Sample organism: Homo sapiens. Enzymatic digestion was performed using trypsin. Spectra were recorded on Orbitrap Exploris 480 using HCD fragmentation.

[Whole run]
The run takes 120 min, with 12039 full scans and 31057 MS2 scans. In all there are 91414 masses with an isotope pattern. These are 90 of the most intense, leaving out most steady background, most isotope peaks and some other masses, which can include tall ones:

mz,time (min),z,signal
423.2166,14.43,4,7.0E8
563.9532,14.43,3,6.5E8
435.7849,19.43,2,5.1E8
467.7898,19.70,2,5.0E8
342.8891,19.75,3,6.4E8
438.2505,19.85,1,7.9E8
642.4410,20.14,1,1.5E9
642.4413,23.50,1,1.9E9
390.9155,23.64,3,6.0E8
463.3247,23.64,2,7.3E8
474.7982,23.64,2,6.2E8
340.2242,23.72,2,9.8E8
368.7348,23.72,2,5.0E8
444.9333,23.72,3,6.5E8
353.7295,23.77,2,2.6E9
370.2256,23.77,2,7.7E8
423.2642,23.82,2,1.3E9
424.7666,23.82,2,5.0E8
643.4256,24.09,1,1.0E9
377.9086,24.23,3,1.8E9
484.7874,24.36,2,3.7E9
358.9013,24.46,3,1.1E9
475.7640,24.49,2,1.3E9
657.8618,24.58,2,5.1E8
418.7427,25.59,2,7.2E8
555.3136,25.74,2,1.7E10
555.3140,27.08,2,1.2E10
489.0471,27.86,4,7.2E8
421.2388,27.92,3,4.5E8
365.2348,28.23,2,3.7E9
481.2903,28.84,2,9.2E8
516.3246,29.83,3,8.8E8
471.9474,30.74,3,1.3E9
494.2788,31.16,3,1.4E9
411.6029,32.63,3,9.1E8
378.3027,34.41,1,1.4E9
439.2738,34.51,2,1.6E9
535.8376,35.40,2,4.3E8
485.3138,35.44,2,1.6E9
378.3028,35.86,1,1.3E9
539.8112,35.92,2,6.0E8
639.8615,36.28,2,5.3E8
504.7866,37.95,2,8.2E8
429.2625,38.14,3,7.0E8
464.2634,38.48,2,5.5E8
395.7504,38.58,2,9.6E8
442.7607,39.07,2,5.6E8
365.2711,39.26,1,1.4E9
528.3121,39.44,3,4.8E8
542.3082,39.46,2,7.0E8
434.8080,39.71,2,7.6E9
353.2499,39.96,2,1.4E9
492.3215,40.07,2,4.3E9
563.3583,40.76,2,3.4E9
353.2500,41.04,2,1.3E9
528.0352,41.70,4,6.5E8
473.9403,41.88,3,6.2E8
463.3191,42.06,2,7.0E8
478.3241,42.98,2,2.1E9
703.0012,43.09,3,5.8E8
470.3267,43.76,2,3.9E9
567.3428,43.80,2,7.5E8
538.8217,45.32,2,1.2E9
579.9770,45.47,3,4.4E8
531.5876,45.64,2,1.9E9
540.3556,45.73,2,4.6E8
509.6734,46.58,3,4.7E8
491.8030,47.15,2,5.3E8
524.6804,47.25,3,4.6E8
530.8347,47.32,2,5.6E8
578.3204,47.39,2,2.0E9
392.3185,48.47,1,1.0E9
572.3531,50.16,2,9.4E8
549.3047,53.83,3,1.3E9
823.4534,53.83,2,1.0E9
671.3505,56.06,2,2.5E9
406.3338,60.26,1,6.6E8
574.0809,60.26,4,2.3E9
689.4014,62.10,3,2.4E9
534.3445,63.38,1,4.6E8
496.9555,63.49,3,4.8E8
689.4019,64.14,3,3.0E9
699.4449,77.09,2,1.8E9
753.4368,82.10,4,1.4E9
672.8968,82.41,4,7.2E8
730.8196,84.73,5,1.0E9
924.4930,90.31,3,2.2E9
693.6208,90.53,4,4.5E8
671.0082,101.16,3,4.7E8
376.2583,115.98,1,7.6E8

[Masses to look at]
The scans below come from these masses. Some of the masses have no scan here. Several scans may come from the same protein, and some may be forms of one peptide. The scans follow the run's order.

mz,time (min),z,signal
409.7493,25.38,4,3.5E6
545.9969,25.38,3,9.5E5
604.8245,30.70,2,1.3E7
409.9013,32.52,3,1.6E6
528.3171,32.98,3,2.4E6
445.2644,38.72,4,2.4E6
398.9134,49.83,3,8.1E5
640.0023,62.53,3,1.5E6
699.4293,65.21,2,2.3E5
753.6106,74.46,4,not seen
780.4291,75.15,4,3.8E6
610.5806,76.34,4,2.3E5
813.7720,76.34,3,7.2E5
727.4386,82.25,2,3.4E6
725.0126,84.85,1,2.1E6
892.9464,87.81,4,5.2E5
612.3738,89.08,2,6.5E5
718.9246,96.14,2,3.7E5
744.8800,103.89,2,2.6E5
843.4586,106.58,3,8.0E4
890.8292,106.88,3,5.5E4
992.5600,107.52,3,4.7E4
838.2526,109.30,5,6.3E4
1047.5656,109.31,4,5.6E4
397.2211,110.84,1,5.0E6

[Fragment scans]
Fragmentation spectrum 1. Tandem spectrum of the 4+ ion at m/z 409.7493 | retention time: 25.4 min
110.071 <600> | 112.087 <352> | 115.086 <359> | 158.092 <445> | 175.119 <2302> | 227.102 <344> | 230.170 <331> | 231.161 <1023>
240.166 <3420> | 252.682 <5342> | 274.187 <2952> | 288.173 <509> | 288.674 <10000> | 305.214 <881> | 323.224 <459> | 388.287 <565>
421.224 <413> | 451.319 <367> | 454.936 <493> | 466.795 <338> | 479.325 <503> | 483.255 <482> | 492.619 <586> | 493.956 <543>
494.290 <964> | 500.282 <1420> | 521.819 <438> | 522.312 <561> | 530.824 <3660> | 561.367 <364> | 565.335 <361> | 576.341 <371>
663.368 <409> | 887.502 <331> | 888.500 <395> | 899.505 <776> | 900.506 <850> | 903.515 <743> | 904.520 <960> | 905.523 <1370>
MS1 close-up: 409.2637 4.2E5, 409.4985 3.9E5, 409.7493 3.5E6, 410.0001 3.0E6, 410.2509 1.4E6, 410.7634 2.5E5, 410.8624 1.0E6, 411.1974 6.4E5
First choice: (+304.21)-RN(+0.98)QK(+304.21)PEVR (98%)
Peak labels: imm R-17 112.087, y1-17 158.092, y1 175.119, internal-PE 227.102, b1^2+ 231.161, y2 274.187, b2^2+ 288.674, tag ion 305.214, b6^3+ 454.936, y5^2+ 466.795, y4-17 483.255, y4 500.282, y6-18^2+ 521.819, y6-17^2+ 522.312, y6^2+ 530.824, internal-QK(+304.21) 561.367, b2 576.341

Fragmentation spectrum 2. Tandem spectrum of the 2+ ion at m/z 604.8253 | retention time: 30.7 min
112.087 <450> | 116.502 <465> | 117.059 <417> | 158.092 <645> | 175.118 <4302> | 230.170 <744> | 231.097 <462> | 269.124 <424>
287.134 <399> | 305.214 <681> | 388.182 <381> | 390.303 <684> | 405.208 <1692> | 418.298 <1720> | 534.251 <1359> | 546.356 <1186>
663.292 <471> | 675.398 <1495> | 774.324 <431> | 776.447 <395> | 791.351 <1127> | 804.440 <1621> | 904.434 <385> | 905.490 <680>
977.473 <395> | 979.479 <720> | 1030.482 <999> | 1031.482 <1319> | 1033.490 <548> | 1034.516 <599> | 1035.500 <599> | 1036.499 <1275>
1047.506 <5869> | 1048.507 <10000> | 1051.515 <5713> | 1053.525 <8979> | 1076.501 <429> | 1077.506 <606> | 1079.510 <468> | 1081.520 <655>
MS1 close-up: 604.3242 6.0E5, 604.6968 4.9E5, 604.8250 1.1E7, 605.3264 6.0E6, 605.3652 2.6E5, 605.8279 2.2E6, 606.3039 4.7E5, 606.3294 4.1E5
First choice: (+304.21)-IQEETER (99%)
Peak labels: imm R-17 112.087, y1-17 158.092, y1 175.118, y2-17 287.134, tag ion 305.214, y3-17 388.182, a1 390.303, y3 405.208, b1 418.298, y4 534.251, b2 546.356, y5 663.292, b3 675.398, y6-17 774.324, a4 776.447, y6 791.351, b4 804.440, b5 905.490

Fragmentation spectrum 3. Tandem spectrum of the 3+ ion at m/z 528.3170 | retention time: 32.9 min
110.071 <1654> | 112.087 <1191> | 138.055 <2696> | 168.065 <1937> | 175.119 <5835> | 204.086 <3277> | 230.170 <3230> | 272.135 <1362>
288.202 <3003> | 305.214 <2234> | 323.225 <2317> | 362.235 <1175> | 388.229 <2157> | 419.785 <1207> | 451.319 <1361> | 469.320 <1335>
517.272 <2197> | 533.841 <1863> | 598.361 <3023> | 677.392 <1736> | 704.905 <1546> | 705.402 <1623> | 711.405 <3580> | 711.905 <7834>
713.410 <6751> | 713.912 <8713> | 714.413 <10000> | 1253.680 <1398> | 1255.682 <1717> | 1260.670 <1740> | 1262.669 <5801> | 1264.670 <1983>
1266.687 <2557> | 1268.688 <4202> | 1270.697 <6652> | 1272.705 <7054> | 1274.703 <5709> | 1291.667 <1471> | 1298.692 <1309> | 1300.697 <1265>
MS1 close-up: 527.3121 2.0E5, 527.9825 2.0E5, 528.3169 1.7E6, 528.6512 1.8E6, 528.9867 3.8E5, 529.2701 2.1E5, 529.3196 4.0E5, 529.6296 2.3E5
First choice: (+304.21)-TK(+304.21)VEEVNR (99%)
Peak labels: imm R-17 112.087, y1 175.119, y2-17 272.135, tag ion 305.214, y3 388.229, b2^2+ 419.785, b3^2+ 469.320, y4 517.272, b4^2+ 533.841, b5^2+ 598.361

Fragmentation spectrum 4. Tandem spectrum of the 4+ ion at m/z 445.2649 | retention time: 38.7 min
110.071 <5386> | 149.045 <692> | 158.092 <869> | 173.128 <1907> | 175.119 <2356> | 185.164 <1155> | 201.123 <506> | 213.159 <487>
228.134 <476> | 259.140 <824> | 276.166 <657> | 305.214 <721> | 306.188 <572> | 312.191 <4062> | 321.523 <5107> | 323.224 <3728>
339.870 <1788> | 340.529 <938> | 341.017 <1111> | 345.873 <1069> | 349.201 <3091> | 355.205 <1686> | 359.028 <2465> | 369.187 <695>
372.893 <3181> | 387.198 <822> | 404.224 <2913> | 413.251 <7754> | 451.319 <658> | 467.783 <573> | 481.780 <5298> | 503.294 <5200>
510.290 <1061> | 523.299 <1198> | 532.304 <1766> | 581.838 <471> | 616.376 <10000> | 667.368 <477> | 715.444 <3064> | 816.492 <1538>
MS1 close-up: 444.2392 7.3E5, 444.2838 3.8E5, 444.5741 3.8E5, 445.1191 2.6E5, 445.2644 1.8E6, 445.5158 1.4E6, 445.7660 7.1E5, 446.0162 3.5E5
First choice: (+304.21)-LRNC(+57.02)IISLVTQR as its M+1 isotope (80%)
Peak labels: y1-17 158.092, y1 175.119, tag ion 305.214, y3-17 387.198, y3 404.224, y4 503.294, y5 616.376, y7 816.492

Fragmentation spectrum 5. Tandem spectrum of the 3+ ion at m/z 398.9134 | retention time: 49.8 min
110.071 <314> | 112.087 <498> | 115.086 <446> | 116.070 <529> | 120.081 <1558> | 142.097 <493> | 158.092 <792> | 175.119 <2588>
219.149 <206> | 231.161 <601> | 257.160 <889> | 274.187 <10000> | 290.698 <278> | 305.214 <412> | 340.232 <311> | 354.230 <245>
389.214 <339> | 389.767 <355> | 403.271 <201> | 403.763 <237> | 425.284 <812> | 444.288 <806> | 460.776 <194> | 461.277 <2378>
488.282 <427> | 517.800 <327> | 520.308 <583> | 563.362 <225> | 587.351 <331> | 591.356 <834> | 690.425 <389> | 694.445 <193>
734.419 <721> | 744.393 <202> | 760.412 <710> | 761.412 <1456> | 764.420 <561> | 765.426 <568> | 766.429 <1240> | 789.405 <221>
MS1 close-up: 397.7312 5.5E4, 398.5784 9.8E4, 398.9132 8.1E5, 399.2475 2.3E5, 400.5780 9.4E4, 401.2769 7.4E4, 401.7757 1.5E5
First choice: (+304.21)-RFVVDVR (99%)
Peak labels: imm R-17 112.087, imm F 120.081, y1-17 158.092, y1 175.119, b1^2+ 231.161, y2-17 257.160, y2 274.187, tag ion 305.214, b3^2+ 354.230, y3 389.214, b4^2+ 403.763, b5^2+ 461.277, y4 488.282, y5 587.351, b2-17 591.356, b3-17 690.425, y6 734.419

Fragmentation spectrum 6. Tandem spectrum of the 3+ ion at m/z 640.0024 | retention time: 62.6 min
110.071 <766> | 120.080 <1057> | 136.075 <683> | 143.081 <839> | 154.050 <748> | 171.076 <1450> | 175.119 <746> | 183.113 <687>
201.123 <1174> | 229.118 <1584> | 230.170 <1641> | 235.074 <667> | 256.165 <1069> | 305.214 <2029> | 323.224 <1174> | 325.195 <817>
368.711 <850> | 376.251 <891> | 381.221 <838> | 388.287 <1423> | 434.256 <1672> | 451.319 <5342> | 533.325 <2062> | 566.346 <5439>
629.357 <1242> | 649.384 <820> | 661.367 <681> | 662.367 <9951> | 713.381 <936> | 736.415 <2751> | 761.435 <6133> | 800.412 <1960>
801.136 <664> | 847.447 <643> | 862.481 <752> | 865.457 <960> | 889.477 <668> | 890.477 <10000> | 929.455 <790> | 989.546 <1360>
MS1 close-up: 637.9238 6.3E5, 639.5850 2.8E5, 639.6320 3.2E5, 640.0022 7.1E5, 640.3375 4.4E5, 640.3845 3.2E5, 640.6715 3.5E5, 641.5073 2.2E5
First choice: (+304.21)-EVEVEVESM(+15.99)DK(+304.21) (99%)
Peak labels: internal-VE-28 201.123, internal-VE 229.118, internal-SM(+15.99) 235.074, tag ion 305.214, b1 434.256, y1 451.319, b2 533.325, y2 566.346, y3-64 649.384, b3 662.367, y3 713.381, y4-64 736.415, b4 761.435, y4 800.412, a5 862.481, y5-64 865.457, b5 890.477, y5 929.455, b6 989.546

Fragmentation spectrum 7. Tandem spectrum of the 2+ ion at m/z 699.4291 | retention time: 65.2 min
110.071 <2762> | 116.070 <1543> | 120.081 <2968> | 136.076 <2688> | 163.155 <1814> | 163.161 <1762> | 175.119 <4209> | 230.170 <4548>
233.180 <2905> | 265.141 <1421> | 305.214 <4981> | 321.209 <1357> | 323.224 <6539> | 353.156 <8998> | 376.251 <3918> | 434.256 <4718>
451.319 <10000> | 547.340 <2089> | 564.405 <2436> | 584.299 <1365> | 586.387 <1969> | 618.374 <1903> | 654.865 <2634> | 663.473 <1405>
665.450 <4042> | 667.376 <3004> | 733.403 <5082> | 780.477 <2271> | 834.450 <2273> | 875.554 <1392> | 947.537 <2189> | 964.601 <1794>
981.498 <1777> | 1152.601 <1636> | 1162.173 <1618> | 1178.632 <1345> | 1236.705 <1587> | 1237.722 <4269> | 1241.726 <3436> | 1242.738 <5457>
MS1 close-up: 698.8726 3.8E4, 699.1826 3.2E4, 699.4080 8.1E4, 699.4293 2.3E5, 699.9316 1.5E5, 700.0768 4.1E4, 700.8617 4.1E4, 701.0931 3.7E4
First choice: (+304.21)-ELAN(+0.98)TIK(+304.21) (99%)
Peak labels: tag ion 305.214, b1 434.256, y1 451.319, b2 547.340, y2 564.405, b3 618.374, y3 665.450, b4 733.403, y4 780.477, b5 834.450, b6 947.537, y6 964.601

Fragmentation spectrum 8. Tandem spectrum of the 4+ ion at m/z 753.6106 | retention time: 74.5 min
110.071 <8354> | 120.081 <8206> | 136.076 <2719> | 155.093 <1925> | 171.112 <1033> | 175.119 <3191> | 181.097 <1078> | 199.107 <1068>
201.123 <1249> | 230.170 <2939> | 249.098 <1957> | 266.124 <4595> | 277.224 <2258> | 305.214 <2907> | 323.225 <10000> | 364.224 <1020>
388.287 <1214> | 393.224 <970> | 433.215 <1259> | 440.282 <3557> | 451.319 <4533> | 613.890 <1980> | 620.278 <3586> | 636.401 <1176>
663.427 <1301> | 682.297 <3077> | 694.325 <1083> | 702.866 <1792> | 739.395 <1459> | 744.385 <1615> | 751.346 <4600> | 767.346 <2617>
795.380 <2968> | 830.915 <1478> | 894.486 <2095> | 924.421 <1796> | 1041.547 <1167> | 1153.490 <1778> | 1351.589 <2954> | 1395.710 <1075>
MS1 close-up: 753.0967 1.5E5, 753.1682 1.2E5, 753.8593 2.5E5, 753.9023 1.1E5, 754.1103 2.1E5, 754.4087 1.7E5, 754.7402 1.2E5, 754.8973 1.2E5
First choice: (+304.21)-HQPQEFPTYVEPTNDEIC(+57.02)EAFR (90%)
Peak labels: imm H 110.071, imm F 120.081, imm Y 136.076, y1 175.119, tag ion 305.214, y3 393.224, y5 682.297, y6 795.380, b11^2+ 830.915, y7 924.421, y9 1153.490, y11 1351.589

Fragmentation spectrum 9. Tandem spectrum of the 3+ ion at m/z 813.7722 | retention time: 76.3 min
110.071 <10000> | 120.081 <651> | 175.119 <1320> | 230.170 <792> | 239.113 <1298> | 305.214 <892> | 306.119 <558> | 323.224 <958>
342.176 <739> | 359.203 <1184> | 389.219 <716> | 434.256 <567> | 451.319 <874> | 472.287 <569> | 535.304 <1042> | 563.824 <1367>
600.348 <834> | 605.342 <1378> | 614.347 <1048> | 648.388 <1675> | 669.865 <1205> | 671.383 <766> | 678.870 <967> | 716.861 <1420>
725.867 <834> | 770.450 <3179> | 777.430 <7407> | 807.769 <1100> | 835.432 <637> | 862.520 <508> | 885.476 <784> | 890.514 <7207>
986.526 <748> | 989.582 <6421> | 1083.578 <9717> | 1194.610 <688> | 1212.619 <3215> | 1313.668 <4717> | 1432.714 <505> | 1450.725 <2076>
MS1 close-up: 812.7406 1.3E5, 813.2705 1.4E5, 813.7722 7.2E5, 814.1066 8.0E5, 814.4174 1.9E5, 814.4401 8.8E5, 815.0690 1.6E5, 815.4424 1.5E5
First choice: (+304.21)-ETIELVHTEPTDVAQLPSR (99%)
Peak labels: imm H 110.071, y1 175.119, internal-HT 239.113, tag ion 305.214, y3-17 342.176, y3 359.203, b1 434.256, y4 472.287, b2 535.304, b7^2+ 563.824, y5 600.348, b8-18^2+ 605.342, b8^2+ 614.347, b3 648.388, b9-18^2+ 669.865, y6 671.383, b9^2+ 678.870, y13-18^2+ 716.861, y13^2+ 725.867, y7 770.450, b4 777.430, prec-18^3+ 807.769, b12^2+ 835.432, a5 862.520, y8 885.476, b5 890.514, y9 986.526, b6 989.582, y10 1083.578, y11-18 1194.610, y11 1212.619, y12 1313.668, y13-18 1432.714, y13 1450.725

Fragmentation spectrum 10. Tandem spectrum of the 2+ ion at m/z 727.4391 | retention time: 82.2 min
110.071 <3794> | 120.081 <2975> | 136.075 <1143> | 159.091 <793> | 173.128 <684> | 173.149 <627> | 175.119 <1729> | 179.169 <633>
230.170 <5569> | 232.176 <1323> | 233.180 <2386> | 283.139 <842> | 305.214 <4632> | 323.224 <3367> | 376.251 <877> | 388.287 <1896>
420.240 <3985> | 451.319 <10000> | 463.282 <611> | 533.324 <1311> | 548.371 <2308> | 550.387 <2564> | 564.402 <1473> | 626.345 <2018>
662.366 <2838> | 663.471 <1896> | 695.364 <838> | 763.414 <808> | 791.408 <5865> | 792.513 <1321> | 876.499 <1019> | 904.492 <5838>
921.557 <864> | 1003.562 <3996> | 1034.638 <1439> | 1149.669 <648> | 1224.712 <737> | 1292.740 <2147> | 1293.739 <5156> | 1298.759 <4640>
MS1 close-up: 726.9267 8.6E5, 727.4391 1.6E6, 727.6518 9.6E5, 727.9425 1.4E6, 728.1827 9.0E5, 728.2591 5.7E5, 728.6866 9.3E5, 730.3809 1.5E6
First choice: (+304.21)-DLEELVK(+304.21) (80%); or (+304.21)-DIEEIVK(+304.21) (10%); or (+304.21)-DLEEIVK(+304.21) (10%)
Peak labels under the best match: tag ion 305.214, b1 420.240, y1 451.319, b2 533.324, y2 550.387, b3 662.366, y3 663.471, a4 763.414, b4 791.408, y4 792.513, a5 876.499, b5 904.492, y5 921.557, b6 1003.562, y6 1034.638

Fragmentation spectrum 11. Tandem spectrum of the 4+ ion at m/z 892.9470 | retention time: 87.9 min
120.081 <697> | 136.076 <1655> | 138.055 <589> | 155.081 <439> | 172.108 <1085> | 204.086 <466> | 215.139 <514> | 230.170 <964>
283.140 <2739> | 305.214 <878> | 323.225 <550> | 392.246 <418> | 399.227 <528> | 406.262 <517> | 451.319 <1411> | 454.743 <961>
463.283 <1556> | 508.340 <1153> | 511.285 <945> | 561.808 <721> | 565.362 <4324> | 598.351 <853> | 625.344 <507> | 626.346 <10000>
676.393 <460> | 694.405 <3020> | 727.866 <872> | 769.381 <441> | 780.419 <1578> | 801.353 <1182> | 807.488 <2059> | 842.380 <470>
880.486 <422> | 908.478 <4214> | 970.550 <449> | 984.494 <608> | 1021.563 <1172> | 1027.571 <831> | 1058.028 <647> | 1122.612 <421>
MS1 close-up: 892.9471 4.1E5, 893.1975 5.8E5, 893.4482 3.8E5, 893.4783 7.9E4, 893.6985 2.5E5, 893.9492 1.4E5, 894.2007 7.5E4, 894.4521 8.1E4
First choice: no peptide assigned

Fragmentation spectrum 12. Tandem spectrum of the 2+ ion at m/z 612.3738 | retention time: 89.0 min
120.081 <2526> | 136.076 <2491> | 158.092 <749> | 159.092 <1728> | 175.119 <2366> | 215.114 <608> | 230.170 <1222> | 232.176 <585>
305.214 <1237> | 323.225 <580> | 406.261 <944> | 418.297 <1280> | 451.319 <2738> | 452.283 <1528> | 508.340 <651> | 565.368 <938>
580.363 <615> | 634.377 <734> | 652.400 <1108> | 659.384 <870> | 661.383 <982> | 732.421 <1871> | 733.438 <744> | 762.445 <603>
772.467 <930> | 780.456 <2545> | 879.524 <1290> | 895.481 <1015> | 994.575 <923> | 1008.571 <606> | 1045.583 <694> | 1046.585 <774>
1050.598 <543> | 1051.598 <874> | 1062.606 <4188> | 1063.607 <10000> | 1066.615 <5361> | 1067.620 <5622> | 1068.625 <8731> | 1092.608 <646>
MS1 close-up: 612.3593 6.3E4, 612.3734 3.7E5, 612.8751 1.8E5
First choice: (+304.21)-FLSQVLGR (99%)
Peak labels: imm F 120.081, y1-17 158.092, y1 175.119, y2-17 215.114, tag ion 305.214, b1 452.283, b2 565.368, b3 652.400, y6 659.384, b4-18 762.445, y7 772.467, b4 780.456, b5 879.524

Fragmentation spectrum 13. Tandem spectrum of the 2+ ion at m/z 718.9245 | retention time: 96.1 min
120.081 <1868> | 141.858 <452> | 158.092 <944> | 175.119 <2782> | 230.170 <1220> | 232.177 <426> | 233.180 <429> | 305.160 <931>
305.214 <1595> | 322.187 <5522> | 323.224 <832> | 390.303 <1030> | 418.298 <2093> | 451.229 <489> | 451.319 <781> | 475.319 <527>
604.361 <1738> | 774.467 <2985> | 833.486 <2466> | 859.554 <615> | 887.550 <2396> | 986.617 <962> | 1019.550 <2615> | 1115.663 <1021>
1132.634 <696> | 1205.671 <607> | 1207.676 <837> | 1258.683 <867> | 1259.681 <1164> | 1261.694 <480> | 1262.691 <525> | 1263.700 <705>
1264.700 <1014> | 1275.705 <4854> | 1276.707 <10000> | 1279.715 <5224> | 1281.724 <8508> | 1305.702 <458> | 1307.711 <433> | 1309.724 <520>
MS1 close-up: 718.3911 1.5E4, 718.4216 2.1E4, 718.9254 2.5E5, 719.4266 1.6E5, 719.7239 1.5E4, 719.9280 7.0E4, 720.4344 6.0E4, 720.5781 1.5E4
First choice: (+304.21)-LGELGLVEFR (99%)
Peak labels: imm F 120.081, y1-17 158.092, y1 175.119, y2-17 305.160, tag ion 305.214, y2 322.187, a1 390.303, b1 418.298, y3 451.229, b2 475.319, b3 604.361, b5 774.467, y7 833.486, a6 859.554, b6 887.550, b7 986.617, y9 1019.550, b8 1115.663

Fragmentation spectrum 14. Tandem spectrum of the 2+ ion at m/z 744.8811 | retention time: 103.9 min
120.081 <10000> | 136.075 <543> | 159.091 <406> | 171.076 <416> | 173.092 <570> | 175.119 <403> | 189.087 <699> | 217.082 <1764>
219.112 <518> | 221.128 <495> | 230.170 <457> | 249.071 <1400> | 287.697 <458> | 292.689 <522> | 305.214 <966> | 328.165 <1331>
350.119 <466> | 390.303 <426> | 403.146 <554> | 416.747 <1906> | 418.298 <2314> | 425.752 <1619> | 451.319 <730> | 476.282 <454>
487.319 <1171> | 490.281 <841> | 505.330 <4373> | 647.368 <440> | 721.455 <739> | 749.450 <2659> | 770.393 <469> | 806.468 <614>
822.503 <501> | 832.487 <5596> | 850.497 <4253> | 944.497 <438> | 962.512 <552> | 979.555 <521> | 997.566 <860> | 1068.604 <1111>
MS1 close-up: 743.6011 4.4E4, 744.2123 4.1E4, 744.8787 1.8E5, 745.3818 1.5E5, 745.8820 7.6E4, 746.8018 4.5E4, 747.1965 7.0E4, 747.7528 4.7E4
First choice: (+304.21)-LSPFTFAATDD (99%)
Peak labels: imm F 120.081, internal-AT 173.092, internal-TD-28 189.087, internal-TD 217.082, internal-FA 219.112, y2 249.071, tag ion 305.214, y3 350.119, a1 390.303, y4-18 403.146, b1 418.298, b2-18 487.319, b2 505.330, a4 721.455, b4 749.450, a5 822.503, b5-18 832.487, b5 850.497, b6-18 979.555, b6 997.566, b7 1068.604

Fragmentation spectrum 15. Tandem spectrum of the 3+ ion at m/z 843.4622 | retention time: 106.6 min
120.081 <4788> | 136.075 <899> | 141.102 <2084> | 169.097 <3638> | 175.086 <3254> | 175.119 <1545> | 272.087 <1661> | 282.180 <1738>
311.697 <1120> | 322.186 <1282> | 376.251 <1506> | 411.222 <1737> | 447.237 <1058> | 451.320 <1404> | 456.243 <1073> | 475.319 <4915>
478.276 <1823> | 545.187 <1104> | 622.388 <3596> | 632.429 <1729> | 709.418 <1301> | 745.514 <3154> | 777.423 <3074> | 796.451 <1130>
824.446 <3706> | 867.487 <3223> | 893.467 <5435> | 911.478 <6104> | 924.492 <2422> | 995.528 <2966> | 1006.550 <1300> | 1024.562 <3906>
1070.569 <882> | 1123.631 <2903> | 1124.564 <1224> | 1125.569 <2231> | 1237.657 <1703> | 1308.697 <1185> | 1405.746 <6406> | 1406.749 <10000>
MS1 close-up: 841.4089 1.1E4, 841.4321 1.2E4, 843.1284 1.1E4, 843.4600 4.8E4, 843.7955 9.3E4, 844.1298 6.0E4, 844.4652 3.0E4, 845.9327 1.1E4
First choice: (+304.21)-AVFSDSLVPALEAFGLEGVFR (99%)
Peak labels: imm F 120.081, internal-PA-28 141.102, internal-PA 169.097, y1 175.119, internal-PAL 282.180, y2 322.186, b1 376.251, internal-PALE 411.222, b2 475.319, y4 478.276, b3 622.388, b4 709.418, y7 777.423, a5 796.451, b5 824.446, b6-18 893.467, b6 911.478, y8 924.492, y9 995.528, b7-18 1006.550, b7 1024.562, b8 1123.631, y10 1124.564, y11 1237.657, y12 1308.697, y13 1405.746, y13 isotope 1406.749

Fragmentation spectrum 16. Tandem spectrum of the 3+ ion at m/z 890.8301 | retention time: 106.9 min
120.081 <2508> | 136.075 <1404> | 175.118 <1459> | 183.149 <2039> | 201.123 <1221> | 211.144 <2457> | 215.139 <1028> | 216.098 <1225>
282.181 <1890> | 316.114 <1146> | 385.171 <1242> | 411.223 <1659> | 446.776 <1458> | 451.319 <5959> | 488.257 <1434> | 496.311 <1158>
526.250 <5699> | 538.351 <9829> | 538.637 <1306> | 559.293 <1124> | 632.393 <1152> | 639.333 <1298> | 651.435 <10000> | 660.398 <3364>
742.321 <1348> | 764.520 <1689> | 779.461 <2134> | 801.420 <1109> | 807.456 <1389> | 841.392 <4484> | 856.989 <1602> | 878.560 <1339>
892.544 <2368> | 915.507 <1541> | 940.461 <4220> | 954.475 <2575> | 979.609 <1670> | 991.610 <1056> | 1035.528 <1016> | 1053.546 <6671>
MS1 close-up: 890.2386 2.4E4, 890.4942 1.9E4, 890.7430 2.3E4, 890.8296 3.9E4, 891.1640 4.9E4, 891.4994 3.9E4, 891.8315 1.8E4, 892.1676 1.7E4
First choice: VPTADLEDVLPLAEDITNILSK(+304.21) (90%)
Peak labels: internal-LP-28 183.149, internal-LS 201.123, internal-LP 211.144, internal-IT 215.139, internal-TN 216.098, internal-PLA 282.181, internal-AED 316.114, internal-PTAD 385.171, internal-PLAE 411.223, y1 451.319, internal-PLAED 526.250, y2 538.351, internal-PLAEDI 639.333, y3 651.435, y4 764.520, b8 841.392, y5 878.560, b9 940.461, y6 979.609, b10-18 1035.528, b10 1053.546

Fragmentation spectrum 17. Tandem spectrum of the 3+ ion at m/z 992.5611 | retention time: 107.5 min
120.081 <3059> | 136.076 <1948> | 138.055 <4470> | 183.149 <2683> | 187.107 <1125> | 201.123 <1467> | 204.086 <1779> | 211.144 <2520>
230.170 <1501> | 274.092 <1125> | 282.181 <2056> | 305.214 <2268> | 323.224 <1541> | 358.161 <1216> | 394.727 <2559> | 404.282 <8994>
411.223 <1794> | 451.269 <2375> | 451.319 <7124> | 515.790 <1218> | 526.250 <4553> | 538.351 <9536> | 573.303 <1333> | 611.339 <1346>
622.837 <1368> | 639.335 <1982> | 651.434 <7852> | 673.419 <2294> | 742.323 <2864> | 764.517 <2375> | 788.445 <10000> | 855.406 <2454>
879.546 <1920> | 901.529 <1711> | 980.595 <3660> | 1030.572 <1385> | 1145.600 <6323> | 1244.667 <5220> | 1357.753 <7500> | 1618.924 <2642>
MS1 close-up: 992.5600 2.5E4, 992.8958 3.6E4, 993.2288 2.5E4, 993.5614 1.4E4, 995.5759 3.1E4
Compared with scan 16, this peptide measures about 305.19 Da heavier. Shared peaks include scan 16's y1, y2, y3 and y4.
First choice: (+304.21)-VPTADLEDVLPLAEDITN(+0.98)ILSK(+304.21) (99%)
Peak labels: internal-LP-28 183.149, internal-LS 201.123, internal-LP 211.144, internal-PLA 282.181, tag ion 305.214, internal-DLE 358.161, b1 404.282, internal-PLAE 411.223, y1 451.319, internal-PLAED 526.250, y2 538.351, internal-PLAEDI 639.335, y3 651.434, b4 673.419, y4 764.517, b5 788.445, y5 879.546, b6 901.529, y6 980.595, b7 1030.572, b8 1145.600, b9 1244.667, b10 1357.753, y12 1618.924

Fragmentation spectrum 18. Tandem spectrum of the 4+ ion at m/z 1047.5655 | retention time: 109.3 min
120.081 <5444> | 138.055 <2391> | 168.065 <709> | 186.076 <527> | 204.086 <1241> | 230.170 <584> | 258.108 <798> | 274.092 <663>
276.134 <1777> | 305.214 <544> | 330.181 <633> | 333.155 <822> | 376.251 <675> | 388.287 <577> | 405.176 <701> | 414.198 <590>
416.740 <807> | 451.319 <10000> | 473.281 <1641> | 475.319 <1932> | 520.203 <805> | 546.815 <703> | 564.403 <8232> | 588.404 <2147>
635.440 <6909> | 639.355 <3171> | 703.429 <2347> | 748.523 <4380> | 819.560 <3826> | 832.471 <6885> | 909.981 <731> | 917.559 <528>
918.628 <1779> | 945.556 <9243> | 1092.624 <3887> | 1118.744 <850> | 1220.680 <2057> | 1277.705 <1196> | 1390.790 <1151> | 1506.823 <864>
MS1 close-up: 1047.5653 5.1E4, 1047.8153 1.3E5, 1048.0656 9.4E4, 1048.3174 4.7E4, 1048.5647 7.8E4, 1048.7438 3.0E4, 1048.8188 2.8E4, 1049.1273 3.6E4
First choice: (+304.21)-AVIDEIFQGLDANQDEQVDFQEFISLVAIALK(+304.21) (99%)
Peak labels: imm F 120.081, internal-EQ 258.108, internal-FQ 276.134, tag ion 305.214, internal-FQG 333.155, b1 376.251, internal-FQE 405.176, internal-QGLD 414.198, y1 451.319, b2 475.319, internal-DFQE 520.203, y2 564.403, b3 588.404, y3 635.440, b4 703.429, y4 748.523, y5 819.560, b5 832.471, a6 917.559, y6 918.628, b6 945.556, b7 1092.624, y8 1118.744, b8 1220.680, b9 1277.705, b10 1390.790

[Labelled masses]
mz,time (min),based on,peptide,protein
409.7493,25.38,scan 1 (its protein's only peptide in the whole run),(+304.21)-RN(+0.98)QK(+304.21)PEVR,RPL24 (rests on one peptide)
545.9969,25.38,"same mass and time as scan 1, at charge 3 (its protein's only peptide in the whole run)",(+304.21)-RN(+0.98)QK(+304.21)PEVR,RPL24 (rests on one peptide)
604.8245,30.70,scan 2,(+304.21)-IQEETER,TCIRG1
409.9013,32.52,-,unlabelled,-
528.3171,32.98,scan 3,(+304.21)-TK(+304.21)VEEVNR,FYCO1
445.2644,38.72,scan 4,(+304.21)-LRNC(+57.02)IISLVTQR as its M+1 isotope (uncertain),-
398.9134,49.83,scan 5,(+304.21)-RFVVDVR,TCIRG1
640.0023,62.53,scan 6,(+304.21)-EVEVEVESM(+15.99)DK(+304.21),SND1
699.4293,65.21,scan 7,(+304.21)-ELAN(+0.98)TIK(+304.21),S100A12
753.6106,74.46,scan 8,(+304.21)-HQPQEFPTYVEPTNDEIC(+57.02)EAFR,GC
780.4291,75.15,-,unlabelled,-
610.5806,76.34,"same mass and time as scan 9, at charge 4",(+304.21)-ETIELVHTEPTDVAQLPSR,TWF2
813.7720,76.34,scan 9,(+304.21)-ETIELVHTEPTDVAQLPSR,TWF2
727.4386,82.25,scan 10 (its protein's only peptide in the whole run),(+304.21)-DLEELVK(+304.21) (I or L uncertain),CPN2 (or a close relative) (rests on one peptide)
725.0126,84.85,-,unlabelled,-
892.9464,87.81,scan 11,unlabelled,-
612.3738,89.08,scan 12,(+304.21)-FLSQVLGR,TCIRG1
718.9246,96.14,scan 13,(+304.21)-LGELGLVEFR,TCIRG1
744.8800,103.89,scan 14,(+304.21)-LSPFTFAATDD,TCIRG1
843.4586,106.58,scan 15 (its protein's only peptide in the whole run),(+304.21)-AVFSDSLVPALEAFGLEGVFR,PDE12 (rests on one peptide)
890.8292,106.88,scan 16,VPTADLEDVLPLAEDITNILSK(+304.21),GC
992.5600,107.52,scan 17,(+304.21)-VPTADLEDVLPLAEDITN(+0.98)ILSK(+304.21),GC
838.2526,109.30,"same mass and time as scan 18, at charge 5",(+304.21)-AVIDEIFQGLDANQDEQVDFQEFISLVAIALK(+304.21),S100A12
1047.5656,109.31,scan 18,(+304.21)-AVIDEIFQGLDANQDEQVDFQEFISLVAIALK(+304.21),S100A12
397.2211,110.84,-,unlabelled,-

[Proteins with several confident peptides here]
- Scans 2, 5, 12, 13 and 14: 5 peptides of V-type proton ATPase 116 kDa subunit a 3 (TCIRG1, Q13488). These scans cover residues 29-38, 50-56, 97-103, 277-284 and 820-830 of its 830 residues.
- Scans 7 and 18: 2 peptides of Protein S100-A12 (S100A12, P80511). These scans cover residues 40-46 and 52-83 of its 92 residues.
- Scans 8, 16 and 17: 2 peptides of Vitamin D-binding protein (GC, P02774). These scans cover residues 128-149 and 243-264 of its 474 residues.